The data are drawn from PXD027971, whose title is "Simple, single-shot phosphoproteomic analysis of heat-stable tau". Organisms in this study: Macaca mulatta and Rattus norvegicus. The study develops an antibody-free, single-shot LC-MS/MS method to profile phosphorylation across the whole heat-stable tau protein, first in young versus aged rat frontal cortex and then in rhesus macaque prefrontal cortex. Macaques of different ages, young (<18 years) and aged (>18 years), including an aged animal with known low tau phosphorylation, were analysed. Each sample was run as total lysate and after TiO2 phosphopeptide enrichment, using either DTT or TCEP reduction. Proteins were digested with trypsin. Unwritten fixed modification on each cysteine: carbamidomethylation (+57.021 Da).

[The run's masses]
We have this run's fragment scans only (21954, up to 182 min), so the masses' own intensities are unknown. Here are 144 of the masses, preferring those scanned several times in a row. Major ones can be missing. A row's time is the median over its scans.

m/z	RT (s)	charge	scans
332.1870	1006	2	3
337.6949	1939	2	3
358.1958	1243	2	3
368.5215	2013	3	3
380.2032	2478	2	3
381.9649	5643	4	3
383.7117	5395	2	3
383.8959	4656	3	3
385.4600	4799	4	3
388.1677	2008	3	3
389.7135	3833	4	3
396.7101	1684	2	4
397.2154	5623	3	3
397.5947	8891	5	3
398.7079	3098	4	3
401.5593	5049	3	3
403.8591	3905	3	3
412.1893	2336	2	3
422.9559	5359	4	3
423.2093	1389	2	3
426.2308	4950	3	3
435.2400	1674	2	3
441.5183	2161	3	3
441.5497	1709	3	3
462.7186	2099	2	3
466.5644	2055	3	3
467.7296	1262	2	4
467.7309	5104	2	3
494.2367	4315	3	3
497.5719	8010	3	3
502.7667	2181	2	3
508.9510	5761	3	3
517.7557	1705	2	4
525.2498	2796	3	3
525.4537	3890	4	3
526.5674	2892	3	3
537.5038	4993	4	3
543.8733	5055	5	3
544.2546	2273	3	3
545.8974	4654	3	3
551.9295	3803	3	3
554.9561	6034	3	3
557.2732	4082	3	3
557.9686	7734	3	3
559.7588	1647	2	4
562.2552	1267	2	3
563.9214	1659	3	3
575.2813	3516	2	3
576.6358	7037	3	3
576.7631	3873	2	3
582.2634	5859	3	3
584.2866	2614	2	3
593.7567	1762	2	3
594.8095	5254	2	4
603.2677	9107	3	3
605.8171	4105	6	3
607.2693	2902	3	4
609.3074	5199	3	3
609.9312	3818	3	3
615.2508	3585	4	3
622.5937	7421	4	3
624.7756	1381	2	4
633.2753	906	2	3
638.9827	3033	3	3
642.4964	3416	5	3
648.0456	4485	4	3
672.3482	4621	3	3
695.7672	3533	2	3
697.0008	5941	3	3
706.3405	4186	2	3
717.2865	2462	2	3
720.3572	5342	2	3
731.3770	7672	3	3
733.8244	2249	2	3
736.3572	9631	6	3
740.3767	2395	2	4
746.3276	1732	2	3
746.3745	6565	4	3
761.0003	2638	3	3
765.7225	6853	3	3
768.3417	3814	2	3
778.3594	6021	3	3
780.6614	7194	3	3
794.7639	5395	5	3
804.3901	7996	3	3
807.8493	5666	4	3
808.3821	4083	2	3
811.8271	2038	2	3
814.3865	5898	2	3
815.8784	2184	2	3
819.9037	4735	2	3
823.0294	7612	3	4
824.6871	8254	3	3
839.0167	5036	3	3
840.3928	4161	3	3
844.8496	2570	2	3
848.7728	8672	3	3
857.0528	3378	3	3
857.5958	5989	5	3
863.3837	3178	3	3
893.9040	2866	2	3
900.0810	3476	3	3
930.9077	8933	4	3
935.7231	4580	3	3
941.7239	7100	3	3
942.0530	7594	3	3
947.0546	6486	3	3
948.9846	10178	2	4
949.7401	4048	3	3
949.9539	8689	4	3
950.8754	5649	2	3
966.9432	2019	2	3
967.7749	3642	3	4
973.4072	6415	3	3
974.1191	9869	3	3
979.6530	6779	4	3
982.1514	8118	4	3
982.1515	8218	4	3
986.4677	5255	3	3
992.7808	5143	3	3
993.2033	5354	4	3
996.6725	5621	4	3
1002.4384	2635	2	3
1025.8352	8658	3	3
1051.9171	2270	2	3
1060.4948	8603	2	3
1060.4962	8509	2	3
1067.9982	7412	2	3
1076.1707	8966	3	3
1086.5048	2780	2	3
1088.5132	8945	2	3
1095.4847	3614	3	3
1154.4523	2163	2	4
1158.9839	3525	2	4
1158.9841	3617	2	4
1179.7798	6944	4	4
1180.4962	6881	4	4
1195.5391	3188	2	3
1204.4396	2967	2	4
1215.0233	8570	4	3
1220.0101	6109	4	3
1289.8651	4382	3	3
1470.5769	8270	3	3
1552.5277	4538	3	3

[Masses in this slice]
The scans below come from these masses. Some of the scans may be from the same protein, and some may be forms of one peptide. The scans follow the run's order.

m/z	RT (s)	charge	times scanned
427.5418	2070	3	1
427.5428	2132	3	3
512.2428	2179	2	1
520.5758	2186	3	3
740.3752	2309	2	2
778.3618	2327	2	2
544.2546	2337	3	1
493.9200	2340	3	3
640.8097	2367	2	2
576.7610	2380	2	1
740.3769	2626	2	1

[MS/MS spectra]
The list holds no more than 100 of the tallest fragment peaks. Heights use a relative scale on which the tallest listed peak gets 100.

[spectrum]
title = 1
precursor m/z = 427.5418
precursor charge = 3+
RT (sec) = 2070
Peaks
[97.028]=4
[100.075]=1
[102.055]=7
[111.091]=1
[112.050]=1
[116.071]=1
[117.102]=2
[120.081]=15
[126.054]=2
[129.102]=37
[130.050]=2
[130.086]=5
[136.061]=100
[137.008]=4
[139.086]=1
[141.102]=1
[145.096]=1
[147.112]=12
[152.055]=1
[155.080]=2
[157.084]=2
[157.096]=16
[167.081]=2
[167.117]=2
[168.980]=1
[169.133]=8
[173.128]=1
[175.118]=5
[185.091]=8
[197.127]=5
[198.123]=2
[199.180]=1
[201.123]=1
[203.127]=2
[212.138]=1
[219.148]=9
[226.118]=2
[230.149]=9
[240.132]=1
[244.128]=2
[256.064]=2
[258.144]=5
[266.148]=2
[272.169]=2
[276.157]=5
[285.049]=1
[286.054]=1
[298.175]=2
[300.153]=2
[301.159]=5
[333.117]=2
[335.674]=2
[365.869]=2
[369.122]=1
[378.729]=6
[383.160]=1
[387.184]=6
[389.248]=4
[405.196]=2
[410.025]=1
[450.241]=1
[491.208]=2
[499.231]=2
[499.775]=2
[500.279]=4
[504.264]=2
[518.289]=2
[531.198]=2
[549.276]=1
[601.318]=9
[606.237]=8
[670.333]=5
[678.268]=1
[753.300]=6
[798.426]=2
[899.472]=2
Shortlist:
#1 SPVTKS[Phospho]PVEEK: 98%
Peak identities: 147.112 -> y1, 276.157 -> y2, 405.196 -> y3, 504.264 -> y4, 601.318 -> y5, 301.159 -> y5^2, 499.231 -> y8^2, 185.091 -> b2, 129.102 -> y1-H2O, 130.086 -> y1-NH3, 258.144 -> y2-H2O, 387.184 -> y3-H2O, 670.333 -> y6-H3PO4, 335.674 -> y6-H3PO4^2, 798.426 -> y7-H3PO4, 899.472 -> y8-H3PO4, 450.241 -> y8-H3PO4^2, 499.775 -> y9-H3PO4^2, 167.081 -> b2-H2O, 266.148 -> b3-H2O, 157.096 -> a2, 298.175 -> internal PVT, 102.055 -> immonium E

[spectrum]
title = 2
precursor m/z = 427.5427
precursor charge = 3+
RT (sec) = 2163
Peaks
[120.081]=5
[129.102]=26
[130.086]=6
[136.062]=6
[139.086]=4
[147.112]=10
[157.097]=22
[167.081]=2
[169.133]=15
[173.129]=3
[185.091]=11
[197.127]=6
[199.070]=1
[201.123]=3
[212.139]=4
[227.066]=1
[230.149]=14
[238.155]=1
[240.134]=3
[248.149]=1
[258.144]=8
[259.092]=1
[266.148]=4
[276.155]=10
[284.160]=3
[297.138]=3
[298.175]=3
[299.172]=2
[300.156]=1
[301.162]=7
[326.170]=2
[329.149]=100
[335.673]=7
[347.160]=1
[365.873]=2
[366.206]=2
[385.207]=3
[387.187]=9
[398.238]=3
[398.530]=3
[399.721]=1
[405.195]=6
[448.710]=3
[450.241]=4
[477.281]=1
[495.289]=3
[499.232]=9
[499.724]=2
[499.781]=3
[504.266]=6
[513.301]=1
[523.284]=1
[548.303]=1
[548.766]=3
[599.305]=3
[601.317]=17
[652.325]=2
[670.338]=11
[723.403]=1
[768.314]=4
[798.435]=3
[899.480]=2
The same precursor as scan 1, but 2 min later. Recurring here: that scan's b2, y1, y2, y3, y4, y5, y5^2 and y8^2.
Shortlist:
#1 SPVTKS[Phospho]PVEEK: 99%
Peak identities: 147.112 -> y1, 276.155 -> y2, 405.195 -> y3, 504.266 -> y4, 601.317 -> y5, 301.162 -> y5^2, 768.314 -> y6, 448.710 -> y7^2, 499.232 -> y8^2, 548.766 -> y9^2, 398.530 -> y10^3, 185.091 -> b2, 284.160 -> b3, 385.207 -> b4, 513.301 -> b5, 129.102 -> y1-H2O, 130.086 -> y1-NH3, 258.144 -> y2-H2O, 387.187 -> y3-H2O, 670.338 -> y6-H3PO4, 335.673 -> y6-H3PO4^2, 798.435 -> y7-H3PO4, 399.721 -> y7-H3PO4^2, 899.480 -> y8-H3PO4, 450.241 -> y8-H3PO4^2, 499.781 -> y9-H3PO4^2, 548.303 -> y10-H3PO4^2, 167.081 -> b2-H2O, 266.148 -> b3-H2O, 495.289 -> b5-H2O, 248.149 -> b5-H2O^2, 157.097 -> a2, 169.133 -> internal PV-CO, 173.129 -> internal VT-CO, 197.127 -> internal PV, 201.123 -> internal VT, 212.139 -> internal TK-H2O, 230.149 -> internal TK, 259.092 -> internal EE, 298.175 -> internal PVT, 326.170 -> internal PVE

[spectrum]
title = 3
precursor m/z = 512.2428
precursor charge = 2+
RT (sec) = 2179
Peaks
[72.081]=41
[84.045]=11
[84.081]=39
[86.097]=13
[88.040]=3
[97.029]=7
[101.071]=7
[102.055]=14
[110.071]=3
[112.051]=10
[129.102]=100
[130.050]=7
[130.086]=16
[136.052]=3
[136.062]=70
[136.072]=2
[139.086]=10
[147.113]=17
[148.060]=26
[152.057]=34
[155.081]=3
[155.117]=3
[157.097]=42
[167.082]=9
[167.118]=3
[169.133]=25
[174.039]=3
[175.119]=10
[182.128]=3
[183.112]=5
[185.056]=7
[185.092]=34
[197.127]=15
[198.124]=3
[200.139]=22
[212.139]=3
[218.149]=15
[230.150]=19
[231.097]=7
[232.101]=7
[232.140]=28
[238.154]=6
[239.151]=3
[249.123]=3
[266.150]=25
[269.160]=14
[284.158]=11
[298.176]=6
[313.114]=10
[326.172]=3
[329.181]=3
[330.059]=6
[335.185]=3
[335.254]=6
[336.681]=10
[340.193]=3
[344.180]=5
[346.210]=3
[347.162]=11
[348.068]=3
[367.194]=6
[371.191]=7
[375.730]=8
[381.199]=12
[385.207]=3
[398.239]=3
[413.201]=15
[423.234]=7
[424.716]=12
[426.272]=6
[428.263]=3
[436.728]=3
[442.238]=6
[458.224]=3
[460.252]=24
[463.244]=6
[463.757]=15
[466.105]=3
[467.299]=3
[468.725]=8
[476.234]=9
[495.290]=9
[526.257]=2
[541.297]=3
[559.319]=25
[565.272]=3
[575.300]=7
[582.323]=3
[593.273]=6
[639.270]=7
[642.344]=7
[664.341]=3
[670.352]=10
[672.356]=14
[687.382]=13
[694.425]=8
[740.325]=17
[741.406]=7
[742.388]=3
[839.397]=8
Compared with scan 1, this peptide measures about 257.13 Da lighter. The peaks in common include scan 1's b2. Shifted by that mass: scan 1's y3 to 148.060 (y1 here), y5 to 344.180 (y3 here).
Shortlist:
#1 SPVTKS[Phospho]PVE: 98%
Peak identities: 148.060 -> y1, 344.180 -> y3, 639.270 -> y5, 740.325 -> y6, 839.397 -> y7, 468.725 -> y8^2, 185.092 -> b2, 284.158 -> b3, 385.207 -> b4, 130.050 -> y1-H2O, 326.172 -> y3-H2O, 413.201 -> y4-H3PO4, 541.297 -> y5-H3PO4, 642.344 -> y6-H3PO4, 741.406 -> y7-H3PO4, 167.082 -> b2-H2O, 266.150 -> b3-H2O, 367.194 -> b4-H2O, 495.290 -> b5-H2O, 582.323 -> b6-H3PO4, 340.193 -> b7-H3PO4^2, 157.097 -> a2, 463.244 -> parent-H3PO4^2, 298.176 -> internal PVT, 426.272 -> internal PVTK, 72.081 -> immonium V, 84.045 -> immonium E-H2O, 84.081 -> immonium K-NH3, 102.055 -> immonium E

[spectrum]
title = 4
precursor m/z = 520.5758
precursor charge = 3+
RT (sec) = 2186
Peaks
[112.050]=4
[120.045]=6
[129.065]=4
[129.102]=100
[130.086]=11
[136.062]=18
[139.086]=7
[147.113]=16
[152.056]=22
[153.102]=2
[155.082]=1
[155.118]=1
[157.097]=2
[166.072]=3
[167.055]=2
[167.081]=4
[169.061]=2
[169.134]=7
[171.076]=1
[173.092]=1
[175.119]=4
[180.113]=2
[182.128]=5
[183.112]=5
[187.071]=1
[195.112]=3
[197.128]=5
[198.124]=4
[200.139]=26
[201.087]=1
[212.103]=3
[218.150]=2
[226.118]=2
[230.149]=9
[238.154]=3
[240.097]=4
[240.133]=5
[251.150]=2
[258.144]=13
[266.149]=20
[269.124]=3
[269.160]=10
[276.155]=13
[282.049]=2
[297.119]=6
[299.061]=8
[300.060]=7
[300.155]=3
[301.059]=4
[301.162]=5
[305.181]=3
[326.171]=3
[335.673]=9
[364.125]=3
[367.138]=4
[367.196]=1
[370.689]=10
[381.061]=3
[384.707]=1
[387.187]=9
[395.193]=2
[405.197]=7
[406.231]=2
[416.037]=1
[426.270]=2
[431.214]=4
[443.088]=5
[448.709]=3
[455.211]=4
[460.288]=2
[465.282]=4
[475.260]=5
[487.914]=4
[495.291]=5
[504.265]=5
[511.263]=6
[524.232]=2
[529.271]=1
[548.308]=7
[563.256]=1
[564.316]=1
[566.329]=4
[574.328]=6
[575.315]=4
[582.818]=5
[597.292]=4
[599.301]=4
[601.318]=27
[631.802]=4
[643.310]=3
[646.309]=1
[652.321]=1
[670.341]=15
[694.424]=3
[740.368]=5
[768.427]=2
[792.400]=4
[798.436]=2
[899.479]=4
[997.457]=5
Compared with scan 2, this peptide measures about 279.10 Da heavier. The peaks in common include that scan's y1, y2, y3, y4, y5, y5^2 and y7^2. Moved by the same mass: scan 2's b3 to 563.256 (b5 here), b5 to 792.400 (b7 here).
Shortlist:
#1 AKS[Phospho]PVTKS[Phospho]PVEEK: 99%
Peak identities: 147.113 -> y1, 276.155 -> y2, 405.197 -> y3, 504.265 -> y4, 601.318 -> y5, 301.162 -> y5^2, 448.709 -> y7^2, 997.457 -> y8, 597.292 -> y10^2, 200.139 -> b2, 367.138 -> b3, 563.256 -> b5, 792.400 -> b7, 129.102 -> y1-H2O, 130.086 -> y1-NH3, 258.144 -> y2-H2O, 387.187 -> y3-H2O, 670.341 -> y6-H3PO4, 335.673 -> y6-H3PO4^2, 798.436 -> y7-H3PO4, 899.479 -> y8-H3PO4, 548.308 -> y10-H3PO4^2, 631.802 -> y11-H3PO4^2, 182.128 -> b2-H2O, 183.112 -> b2-NH3, 269.160 -> b3-H3PO4, 465.282 -> b5-H3PO4, 566.329 -> b6-H3PO4, 694.424 -> b7-H3PO4, 431.214 -> b8-H3PO4^2, 529.271 -> b10-H3PO4^2, 487.914 -> parent-H3PO4^3, 326.171 -> internal PVE, 364.125 -> internal S[Phospho]PV, 426.270 -> internal PVTK, 455.211 -> internal PVEE

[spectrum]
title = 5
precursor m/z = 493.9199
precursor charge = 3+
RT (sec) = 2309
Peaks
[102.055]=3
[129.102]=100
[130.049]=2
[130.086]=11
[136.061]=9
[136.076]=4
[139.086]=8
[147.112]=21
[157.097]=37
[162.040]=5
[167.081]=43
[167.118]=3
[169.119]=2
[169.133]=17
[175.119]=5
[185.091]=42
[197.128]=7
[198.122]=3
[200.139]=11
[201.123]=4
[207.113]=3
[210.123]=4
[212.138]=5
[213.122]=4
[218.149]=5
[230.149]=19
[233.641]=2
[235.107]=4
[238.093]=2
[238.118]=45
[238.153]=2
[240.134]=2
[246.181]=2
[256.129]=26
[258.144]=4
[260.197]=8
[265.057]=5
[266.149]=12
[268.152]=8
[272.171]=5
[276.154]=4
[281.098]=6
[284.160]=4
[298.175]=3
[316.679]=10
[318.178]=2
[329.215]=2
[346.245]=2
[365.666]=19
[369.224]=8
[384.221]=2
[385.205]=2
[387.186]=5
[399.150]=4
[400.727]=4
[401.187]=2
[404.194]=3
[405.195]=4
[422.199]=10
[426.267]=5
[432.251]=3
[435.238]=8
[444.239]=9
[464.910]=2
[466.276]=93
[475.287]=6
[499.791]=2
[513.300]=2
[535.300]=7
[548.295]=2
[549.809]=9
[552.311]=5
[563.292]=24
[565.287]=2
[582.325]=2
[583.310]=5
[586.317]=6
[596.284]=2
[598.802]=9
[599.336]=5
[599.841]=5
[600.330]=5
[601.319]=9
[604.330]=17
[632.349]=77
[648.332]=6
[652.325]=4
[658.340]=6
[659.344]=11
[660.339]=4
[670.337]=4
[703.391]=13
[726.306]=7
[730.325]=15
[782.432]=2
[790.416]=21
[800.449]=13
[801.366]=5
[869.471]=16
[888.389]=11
Compared with scan 2, this peptide measures about 199.13 Da heavier. Shared peaks include that scan's b2, b3, b4, b5 and y1. Moved by the same mass, divided by the ion's charge: that scan's y2 to 475.287 (y4 here), y3 to 604.330 (y5 here), y4 to 703.391 (y6 here), y5 to 800.449 (y7 here), y5^2 to 400.727 (y7^2 here).
Shortlist:
#1 SPVTKS[Phospho]PVEEKAK: 99%
Peak identities: 147.112 -> y1, 218.149 -> y2, 346.245 -> y3, 475.287 -> y4, 604.330 -> y5, 703.391 -> y6, 800.449 -> y7, 400.727 -> y7^2, 598.802 -> y10^2, 648.332 -> y11^2, 464.910 -> y12^3, 185.091 -> b2, 284.160 -> b3, 385.205 -> b4, 513.300 -> b5, 129.102 -> y1-H2O, 130.086 -> y1-NH3, 200.139 -> y2-H2O, 201.123 -> y2-NH3, 329.215 -> y3-NH3, 586.317 -> y5-H2O, 782.432 -> y7-H2O, 869.471 -> y8-H3PO4, 435.238 -> y8-H3PO4^2, 549.809 -> y10-H3PO4^2, 167.081 -> b2-H2O, 266.149 -> b3-H2O, 582.325 -> b6-H3PO4, 157.097 -> a2, 298.175 -> internal PVT, 387.186 -> internal EEK, 426.267 -> internal PVTK, 583.310 -> internal PVEEK, 102.055 -> immonium E

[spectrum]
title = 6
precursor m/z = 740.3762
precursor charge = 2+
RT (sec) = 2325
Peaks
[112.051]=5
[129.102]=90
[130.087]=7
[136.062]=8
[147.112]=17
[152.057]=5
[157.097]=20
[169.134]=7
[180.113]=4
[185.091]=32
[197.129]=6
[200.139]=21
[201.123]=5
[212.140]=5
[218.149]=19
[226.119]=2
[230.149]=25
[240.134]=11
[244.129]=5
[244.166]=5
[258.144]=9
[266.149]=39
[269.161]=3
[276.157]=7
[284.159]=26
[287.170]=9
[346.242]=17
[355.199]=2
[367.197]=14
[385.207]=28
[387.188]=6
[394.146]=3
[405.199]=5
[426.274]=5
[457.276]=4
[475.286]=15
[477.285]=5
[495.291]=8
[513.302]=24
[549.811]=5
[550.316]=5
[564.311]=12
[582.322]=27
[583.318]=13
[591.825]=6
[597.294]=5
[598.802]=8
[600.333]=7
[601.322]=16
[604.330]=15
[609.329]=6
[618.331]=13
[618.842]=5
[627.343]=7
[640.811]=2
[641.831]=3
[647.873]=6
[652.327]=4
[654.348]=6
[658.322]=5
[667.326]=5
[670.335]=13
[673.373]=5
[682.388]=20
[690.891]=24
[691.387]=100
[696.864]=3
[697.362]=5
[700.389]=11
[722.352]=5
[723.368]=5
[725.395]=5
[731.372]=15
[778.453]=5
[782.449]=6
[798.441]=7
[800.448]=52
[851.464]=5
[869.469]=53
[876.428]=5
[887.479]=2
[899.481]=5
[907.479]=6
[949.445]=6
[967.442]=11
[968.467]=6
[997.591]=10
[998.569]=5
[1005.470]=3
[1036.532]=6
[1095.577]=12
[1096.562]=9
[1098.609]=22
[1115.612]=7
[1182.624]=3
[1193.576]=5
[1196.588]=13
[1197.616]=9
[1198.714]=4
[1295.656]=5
The same neutral mass as scan 5, in a different charge state and at about the same time. Recurring here: that scan's b5, y1, y2, y3, y4, y5, y7 and y10^2.
Shortlist:
#1 SPVTKS[Phospho]PVEEKAK: 99%
Peak identities: 147.112 -> y1, 218.149 -> y2, 346.242 -> y3, 475.286 -> y4, 604.330 -> y5, 800.448 -> y7, 967.442 -> y8, 1196.588 -> y10, 598.802 -> y10^2, 1295.656 -> y11, 696.864 -> y12^2, 185.091 -> b2, 284.159 -> b3, 385.207 -> b4, 513.302 -> b5, 876.428 -> b8, 1005.470 -> b9, 667.326 -> b12^2, 129.102 -> y1-H2O, 130.087 -> y1-NH3, 200.139 -> y2-H2O, 201.123 -> y2-NH3, 457.276 -> y4-H2O, 869.469 -> y8-H3PO4, 949.445 -> y8-H2O, 1098.609 -> y10-H3PO4, 549.811 -> y10-H3PO4^2, 647.873 -> y12-H3PO4^2, 266.149 -> b3-H2O, 367.197 -> b4-H2O, 495.291 -> b5-H2O, 582.322 -> b6-H3PO4, 907.479 -> b9-H3PO4, 1036.532 -> b10-H3PO4, 618.331 -> b12-H3PO4^2, 658.322 -> b12-H2O^2, 157.097 -> a2, 691.387 -> parent-H3PO4^2, 731.372 -> parent-H2O^2, 169.134 -> internal PV-CO, 197.129 -> internal PV, 212.140 -> internal TK-H2O, 230.149 -> internal TK, 240.134 -> internal EK-H2O, 258.144 -> internal EK, 387.188 -> internal EEK, 654.348 -> internal PVEEKA, 550.316 -> y10-H3PO4^2 13C

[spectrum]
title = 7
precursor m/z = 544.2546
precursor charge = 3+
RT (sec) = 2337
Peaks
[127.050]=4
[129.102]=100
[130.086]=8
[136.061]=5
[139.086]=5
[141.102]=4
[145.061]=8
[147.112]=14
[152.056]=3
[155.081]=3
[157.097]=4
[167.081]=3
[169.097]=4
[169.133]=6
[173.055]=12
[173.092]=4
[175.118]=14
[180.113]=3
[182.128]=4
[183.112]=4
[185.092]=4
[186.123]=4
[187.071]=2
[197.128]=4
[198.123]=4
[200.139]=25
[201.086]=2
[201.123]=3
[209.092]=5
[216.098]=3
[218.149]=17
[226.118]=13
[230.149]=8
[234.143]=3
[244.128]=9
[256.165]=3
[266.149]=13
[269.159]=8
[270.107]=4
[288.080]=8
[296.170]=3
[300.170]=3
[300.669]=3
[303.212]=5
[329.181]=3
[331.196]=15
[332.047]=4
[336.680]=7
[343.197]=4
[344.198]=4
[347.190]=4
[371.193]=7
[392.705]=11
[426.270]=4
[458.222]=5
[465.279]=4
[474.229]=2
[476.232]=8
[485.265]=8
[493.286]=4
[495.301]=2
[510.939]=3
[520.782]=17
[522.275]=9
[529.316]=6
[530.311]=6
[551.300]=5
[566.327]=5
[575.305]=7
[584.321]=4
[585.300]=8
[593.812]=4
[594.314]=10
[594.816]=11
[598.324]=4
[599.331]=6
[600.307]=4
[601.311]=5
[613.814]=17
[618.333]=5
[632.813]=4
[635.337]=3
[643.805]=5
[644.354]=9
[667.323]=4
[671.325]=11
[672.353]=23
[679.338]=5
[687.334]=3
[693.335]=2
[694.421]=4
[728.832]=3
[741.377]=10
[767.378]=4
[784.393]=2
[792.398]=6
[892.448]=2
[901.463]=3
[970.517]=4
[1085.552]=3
Shortlist:
#1 AKS[Phospho]PVTKS[Phospho]PVEEAK: 99%
Peak identities: 147.112 -> y1, 218.149 -> y2, 347.190 -> y3, 476.232 -> y4, 575.305 -> y5, 672.353 -> y6, 336.680 -> y6^2, 632.813 -> y11^2, 200.139 -> b2, 792.398 -> b7, 129.102 -> y1-H2O, 130.086 -> y1-NH3, 201.123 -> y2-NH3, 329.181 -> y3-H2O, 458.222 -> y4-H2O, 741.377 -> y7-H3PO4, 371.193 -> y7-H3PO4^2, 970.517 -> y9-H3PO4, 667.323 -> y12-H3PO4^2, 182.128 -> b2-H2O, 183.112 -> b2-NH3, 269.159 -> b3-H3PO4, 465.279 -> b5-H3PO4, 566.327 -> b6-H3PO4, 694.421 -> b7-H3PO4, 426.270 -> internal PVTK

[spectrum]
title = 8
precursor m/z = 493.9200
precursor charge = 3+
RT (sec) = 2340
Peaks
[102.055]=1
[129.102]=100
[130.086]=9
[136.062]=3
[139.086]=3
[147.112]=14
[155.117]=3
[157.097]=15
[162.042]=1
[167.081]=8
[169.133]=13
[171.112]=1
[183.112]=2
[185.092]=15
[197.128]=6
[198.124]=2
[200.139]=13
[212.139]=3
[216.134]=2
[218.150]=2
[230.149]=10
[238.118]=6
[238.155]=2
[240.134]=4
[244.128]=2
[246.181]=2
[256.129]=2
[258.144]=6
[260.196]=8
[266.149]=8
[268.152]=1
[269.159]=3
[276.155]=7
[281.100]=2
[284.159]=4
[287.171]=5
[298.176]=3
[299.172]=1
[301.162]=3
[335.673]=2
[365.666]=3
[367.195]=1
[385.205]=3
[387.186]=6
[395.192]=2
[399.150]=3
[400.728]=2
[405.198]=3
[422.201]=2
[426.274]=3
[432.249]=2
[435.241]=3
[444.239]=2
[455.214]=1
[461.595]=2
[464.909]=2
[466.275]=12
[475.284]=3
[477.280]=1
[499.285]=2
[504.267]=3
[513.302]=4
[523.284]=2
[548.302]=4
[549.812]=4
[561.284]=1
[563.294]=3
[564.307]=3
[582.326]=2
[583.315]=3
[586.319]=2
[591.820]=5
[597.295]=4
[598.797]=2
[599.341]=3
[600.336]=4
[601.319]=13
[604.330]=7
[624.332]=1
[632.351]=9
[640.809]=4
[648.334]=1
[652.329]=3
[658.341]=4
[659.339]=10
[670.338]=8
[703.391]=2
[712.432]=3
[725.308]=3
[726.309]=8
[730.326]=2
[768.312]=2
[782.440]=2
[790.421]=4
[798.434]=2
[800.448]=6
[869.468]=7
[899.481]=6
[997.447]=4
Against scan 4, this peptide measures about 79.97 Da lighter. Shared peaks include that scan's y1, y2, y3, y4, y5, y5^2, y8 and y10^2. Moved by the same mass: scan 4's b3 to 287.171, b7 to 712.432.
Shortlist:
#1 AKSPVTKS[Phospho]PVEEK: 65%
#2 SPVTKS[Phospho]PVEEKAK: 25%
Peak identities for the first candidate: 147.112 -> y1, 276.155 -> y2, 405.198 -> y3, 504.267 -> y4, 601.319 -> y5, 301.162 -> y5^2, 768.312 -> y6, 997.447 -> y8, 597.295 -> y10^2, 640.809 -> y11^2, 200.139 -> b2, 287.171 -> b3, 712.432 -> b7, 129.102 -> y1-H2O, 130.086 -> y1-NH3, 258.144 -> y2-H2O, 387.186 -> y3-H2O, 670.338 -> y6-H3PO4, 335.673 -> y6-H3PO4^2, 798.434 -> y7-H3PO4, 899.481 -> y8-H3PO4, 548.302 -> y10-H3PO4^2, 591.820 -> y11-H3PO4^2, 183.112 -> b2-NH3, 269.159 -> b3-H2O, 367.195 -> b4-NH3, 284.159 -> b6-NH3^2, 298.176 -> internal PVT, 385.205 -> internal SPVT, 455.214 -> internal PVEE, 102.055 -> immonium E

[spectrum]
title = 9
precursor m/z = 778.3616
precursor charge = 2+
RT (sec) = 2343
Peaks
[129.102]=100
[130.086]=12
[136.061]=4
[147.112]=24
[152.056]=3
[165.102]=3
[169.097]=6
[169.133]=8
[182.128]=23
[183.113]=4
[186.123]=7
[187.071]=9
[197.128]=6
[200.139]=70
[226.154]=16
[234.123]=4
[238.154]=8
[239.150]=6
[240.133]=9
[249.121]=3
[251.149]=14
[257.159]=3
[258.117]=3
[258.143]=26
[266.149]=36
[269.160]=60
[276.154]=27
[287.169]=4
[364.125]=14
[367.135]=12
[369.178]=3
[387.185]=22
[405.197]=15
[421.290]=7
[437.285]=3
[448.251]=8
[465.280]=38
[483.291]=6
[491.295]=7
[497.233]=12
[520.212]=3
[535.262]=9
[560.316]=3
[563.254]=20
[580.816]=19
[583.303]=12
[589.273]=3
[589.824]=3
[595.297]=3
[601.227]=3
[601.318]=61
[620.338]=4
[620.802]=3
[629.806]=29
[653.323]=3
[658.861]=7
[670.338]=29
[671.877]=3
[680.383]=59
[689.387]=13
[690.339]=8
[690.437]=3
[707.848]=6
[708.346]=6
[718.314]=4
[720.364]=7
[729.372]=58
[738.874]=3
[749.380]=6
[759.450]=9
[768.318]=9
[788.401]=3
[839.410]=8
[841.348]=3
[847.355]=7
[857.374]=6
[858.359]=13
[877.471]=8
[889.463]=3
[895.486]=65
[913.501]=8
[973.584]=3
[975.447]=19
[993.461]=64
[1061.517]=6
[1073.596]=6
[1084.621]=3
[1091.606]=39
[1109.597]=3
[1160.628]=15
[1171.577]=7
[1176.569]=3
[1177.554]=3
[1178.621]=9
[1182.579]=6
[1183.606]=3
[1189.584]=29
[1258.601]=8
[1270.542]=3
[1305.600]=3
Shortlist:
#1 AKS[Phospho]PVPKS[Phospho]PVEEK: 99%
Peak identities: 147.112 -> y1, 276.154 -> y2, 405.197 -> y3, 601.318 -> y5, 768.318 -> y6, 993.461 -> y8, 497.233 -> y8^2, 1189.584 -> y10, 595.297 -> y10^2, 200.139 -> b2, 367.135 -> b3, 563.254 -> b5, 788.401 -> b7, 129.102 -> y1-H2O, 130.086 -> y1-NH3, 258.143 -> y2-H2O, 387.185 -> y3-H2O, 583.303 -> y5-H2O, 670.338 -> y6-H3PO4, 895.486 -> y8-H3PO4, 975.447 -> y8-H2O, 448.251 -> y8-H3PO4^2, 1091.606 -> y10-H3PO4, 1171.577 -> y10-H2O, 1258.601 -> y11-H3PO4, 629.806 -> y11-H3PO4^2, 182.128 -> b2-H2O, 183.113 -> b2-NH3, 269.160 -> b3-H3PO4, 465.280 -> b5-H3PO4, 1182.579 -> b11-H3PO4, 535.262 -> a5, 729.372 -> parent-H3PO4^2, 169.133 -> internal PV-CO, 197.128 -> internal PV, 226.154 -> internal PK, 364.125 -> internal S[Phospho]PV, 589.273 -> internal PVPKS[Phospho], 718.314 -> internal PKS[Phospho]PVE

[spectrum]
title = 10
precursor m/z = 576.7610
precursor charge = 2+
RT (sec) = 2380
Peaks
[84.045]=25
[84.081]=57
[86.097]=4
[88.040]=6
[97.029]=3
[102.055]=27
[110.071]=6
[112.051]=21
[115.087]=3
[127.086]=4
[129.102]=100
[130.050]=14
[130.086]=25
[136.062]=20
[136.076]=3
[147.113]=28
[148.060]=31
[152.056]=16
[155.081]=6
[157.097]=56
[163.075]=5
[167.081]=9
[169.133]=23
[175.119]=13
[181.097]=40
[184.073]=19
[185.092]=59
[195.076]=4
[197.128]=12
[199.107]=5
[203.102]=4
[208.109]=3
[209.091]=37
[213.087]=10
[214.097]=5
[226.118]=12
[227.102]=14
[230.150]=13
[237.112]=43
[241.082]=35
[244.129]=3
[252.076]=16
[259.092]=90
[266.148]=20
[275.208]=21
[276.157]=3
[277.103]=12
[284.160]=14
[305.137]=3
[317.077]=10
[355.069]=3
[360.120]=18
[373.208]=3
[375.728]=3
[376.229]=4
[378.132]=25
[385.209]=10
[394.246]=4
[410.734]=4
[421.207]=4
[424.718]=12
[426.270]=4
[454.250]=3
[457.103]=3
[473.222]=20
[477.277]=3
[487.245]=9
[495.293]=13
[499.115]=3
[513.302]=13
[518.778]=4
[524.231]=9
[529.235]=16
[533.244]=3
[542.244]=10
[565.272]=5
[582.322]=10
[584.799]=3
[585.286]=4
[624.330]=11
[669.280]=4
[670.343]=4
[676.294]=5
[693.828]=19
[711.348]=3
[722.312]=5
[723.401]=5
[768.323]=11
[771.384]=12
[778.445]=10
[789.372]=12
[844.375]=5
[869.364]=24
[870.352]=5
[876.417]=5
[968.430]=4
Compared with scan 1, the neutral mass is about 128.10 Da lighter. The peaks in common include scan 1's b2. Shifted by that mass: scan 1's y2 to 148.060 (y1 here), y3 to 277.103 (y2 here), y5 to 473.222 (y4 here).
Shortlist:
#1 SPVTKS[Phospho]PVEE: 99%
Peak identities: 148.060 -> y1, 277.103 -> y2, 473.222 -> y4, 768.323 -> y6, 869.364 -> y7, 968.430 -> y8, 533.244 -> y9^2, 185.092 -> b2, 284.160 -> b3, 385.209 -> b4, 513.302 -> b5, 876.417 -> b8, 130.050 -> y1-H2O, 259.092 -> y2-H2O, 542.244 -> y5-H3PO4, 670.343 -> y6-H3PO4, 771.384 -> y7-H3PO4, 167.081 -> b2-H2O, 266.148 -> b3-H2O, 495.293 -> b5-H2O, 582.322 -> b6-H3PO4, 778.445 -> b8-H3PO4, 454.250 -> b9-H3PO4^2, 157.097 -> a2, 426.270 -> internal PVTK, 84.045 -> immonium E-H2O, 84.081 -> immonium K-NH3, 102.055 -> immonium E

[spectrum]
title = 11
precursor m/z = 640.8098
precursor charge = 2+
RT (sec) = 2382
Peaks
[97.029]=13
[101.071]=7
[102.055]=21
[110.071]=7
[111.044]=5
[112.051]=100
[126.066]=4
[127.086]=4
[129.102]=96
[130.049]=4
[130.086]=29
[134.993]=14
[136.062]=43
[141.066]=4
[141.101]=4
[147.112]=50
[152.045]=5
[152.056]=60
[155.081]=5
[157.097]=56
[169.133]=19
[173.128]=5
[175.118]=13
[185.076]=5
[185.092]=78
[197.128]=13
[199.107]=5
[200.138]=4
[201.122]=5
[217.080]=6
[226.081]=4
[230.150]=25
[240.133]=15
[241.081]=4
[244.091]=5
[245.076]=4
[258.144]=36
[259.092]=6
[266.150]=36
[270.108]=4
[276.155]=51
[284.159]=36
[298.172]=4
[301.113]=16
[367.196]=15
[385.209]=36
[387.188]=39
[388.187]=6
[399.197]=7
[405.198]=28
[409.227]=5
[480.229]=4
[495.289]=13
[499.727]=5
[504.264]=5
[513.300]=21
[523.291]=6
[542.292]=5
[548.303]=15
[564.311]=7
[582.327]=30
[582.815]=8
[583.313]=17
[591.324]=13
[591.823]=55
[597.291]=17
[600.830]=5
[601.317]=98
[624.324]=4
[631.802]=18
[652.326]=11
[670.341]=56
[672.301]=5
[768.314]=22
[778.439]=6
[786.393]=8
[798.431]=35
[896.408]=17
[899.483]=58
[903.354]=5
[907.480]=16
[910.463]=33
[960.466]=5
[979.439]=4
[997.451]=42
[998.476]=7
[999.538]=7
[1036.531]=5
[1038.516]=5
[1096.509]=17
The same neutral mass as scan 2, at another charge, but 4 min later. Recurring here: that scan's b4, b5, y1, y2, y3, y4, y5 and y6.
Shortlist:
#1 SPVTKS[Phospho]PVEEK: 99%
Peak identities: 147.112 -> y1, 276.155 -> y2, 405.198 -> y3, 504.264 -> y4, 601.317 -> y5, 768.314 -> y6, 896.408 -> y7, 997.451 -> y8, 597.291 -> y10^2, 185.092 -> b2, 284.159 -> b3, 385.209 -> b4, 513.300 -> b5, 129.102 -> y1-H2O, 130.086 -> y1-NH3, 258.144 -> y2-H2O, 387.188 -> y3-H2O, 583.313 -> y5-H2O, 670.341 -> y6-H3PO4, 798.431 -> y7-H3PO4, 899.483 -> y8-H3PO4, 979.439 -> y8-H2O, 548.303 -> y10-H3PO4^2, 266.150 -> b3-H2O, 367.196 -> b4-H2O, 495.289 -> b5-H2O, 582.327 -> b6-H3PO4, 778.439 -> b8-H3PO4, 907.480 -> b9-H3PO4, 1036.531 -> b10-H3PO4, 157.097 -> a2, 591.823 -> parent-H3PO4^2, 631.802 -> parent-H2O^2, 169.133 -> internal PV-CO, 173.128 -> internal VT-CO, 197.128 -> internal PV, 201.122 -> internal VT, 230.150 -> internal TK, 241.081 -> internal EE-H2O, 259.092 -> internal EE, 102.055 -> immonium E

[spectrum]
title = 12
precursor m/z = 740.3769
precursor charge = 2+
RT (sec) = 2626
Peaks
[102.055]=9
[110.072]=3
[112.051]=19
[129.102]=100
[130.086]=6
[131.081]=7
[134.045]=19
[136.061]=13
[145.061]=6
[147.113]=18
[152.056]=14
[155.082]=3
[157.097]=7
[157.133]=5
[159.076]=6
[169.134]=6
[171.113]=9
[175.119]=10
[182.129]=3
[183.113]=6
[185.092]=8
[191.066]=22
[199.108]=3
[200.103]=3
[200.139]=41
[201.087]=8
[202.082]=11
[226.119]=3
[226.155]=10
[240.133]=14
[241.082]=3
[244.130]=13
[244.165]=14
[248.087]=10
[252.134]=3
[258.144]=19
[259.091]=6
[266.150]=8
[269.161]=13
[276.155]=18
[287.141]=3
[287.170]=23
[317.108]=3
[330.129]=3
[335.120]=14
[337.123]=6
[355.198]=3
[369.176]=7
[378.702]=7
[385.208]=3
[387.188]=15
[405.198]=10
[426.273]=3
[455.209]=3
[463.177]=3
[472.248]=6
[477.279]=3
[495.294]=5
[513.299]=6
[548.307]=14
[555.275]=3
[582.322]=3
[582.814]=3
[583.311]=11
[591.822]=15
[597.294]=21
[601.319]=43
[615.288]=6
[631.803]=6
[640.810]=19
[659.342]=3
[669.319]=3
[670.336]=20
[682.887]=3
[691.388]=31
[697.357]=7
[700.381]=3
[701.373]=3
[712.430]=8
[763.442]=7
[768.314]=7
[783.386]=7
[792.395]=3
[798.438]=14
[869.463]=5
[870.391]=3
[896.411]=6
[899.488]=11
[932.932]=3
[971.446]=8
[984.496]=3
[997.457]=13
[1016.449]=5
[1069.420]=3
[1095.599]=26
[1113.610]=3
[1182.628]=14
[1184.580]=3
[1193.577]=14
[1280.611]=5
Compared with scan 4, this peptide measures about 79.97 Da lighter. The peaks in common include scan 4's b2, y1, y2, y3, y5, y8 and y10^2. Shifted by that mass: scan 4's b3 to 287.170, b7 to 712.430.
Shortlist:
#1 AKSPVTKS[Phospho]PVEEK: 99%
Peak identities: 147.113 -> y1, 276.155 -> y2, 405.198 -> y3, 601.319 -> y5, 768.314 -> y6, 896.411 -> y7, 997.457 -> y8, 1193.577 -> y10, 597.294 -> y10^2, 1280.611 -> y11, 640.810 -> y11^2, 200.139 -> b2, 287.170 -> b3, 712.430 -> b7, 129.102 -> y1-H2O, 130.086 -> y1-NH3, 258.144 -> y2-H2O, 387.188 -> y3-H2O, 583.311 -> y5-H2O, 670.336 -> y6-H3PO4, 798.438 -> y7-H3PO4, 899.488 -> y8-H3PO4, 1095.599 -> y10-H3PO4, 548.307 -> y10-H3PO4^2, 1182.628 -> y11-H3PO4, 591.822 -> y11-H3PO4^2, 631.803 -> y11-H2O^2, 182.129 -> b2-H2O, 183.113 -> b2-NH3, 269.161 -> b3-H2O, 691.388 -> parent-H3PO4^2, 157.097 -> internal SP-CO, 185.092 -> internal SP, 241.082 -> internal EE-H2O, 259.091 -> internal EE, 385.208 -> internal SPVT, 426.273 -> internal PVTK, 102.055 -> immonium E

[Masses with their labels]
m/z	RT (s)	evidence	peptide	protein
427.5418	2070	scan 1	SPVTKS[Phospho]PVEEK	NEFM
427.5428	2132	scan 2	SPVTKS[Phospho]PVEEK	NEFM
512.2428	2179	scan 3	SPVTKS[Phospho]PVE	NEFM
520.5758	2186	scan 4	AKS[Phospho]PVTKS[Phospho]PVEEK	NEFM
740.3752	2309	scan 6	SPVTKS[Phospho]PVEEKAK	NEFM
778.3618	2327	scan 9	AKS[Phospho]PVPKS[Phospho]PVEEK	NEFM
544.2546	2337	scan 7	AKS[Phospho]PVTKS[Phospho]PVEEAK	NEFM
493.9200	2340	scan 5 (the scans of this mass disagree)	SPVTKS[Phospho]PVEEKAK	NEFM
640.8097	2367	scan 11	SPVTKS[Phospho]PVEEK	NEFM
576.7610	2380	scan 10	SPVTKS[Phospho]PVEE	NEFM
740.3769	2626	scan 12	AKSPVTKS[Phospho]PVEEK	NEFM

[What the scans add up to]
- Scans 1, 2, 3, 4, 5, 6, 7, 9, 10, 11 and 12: 7 peptides of Neurofilament medium polypeptide (NEFM, F6XT64). These scans cover residues 616-643 and 681-694 of its 919 residues. Scan 8 may belong here too.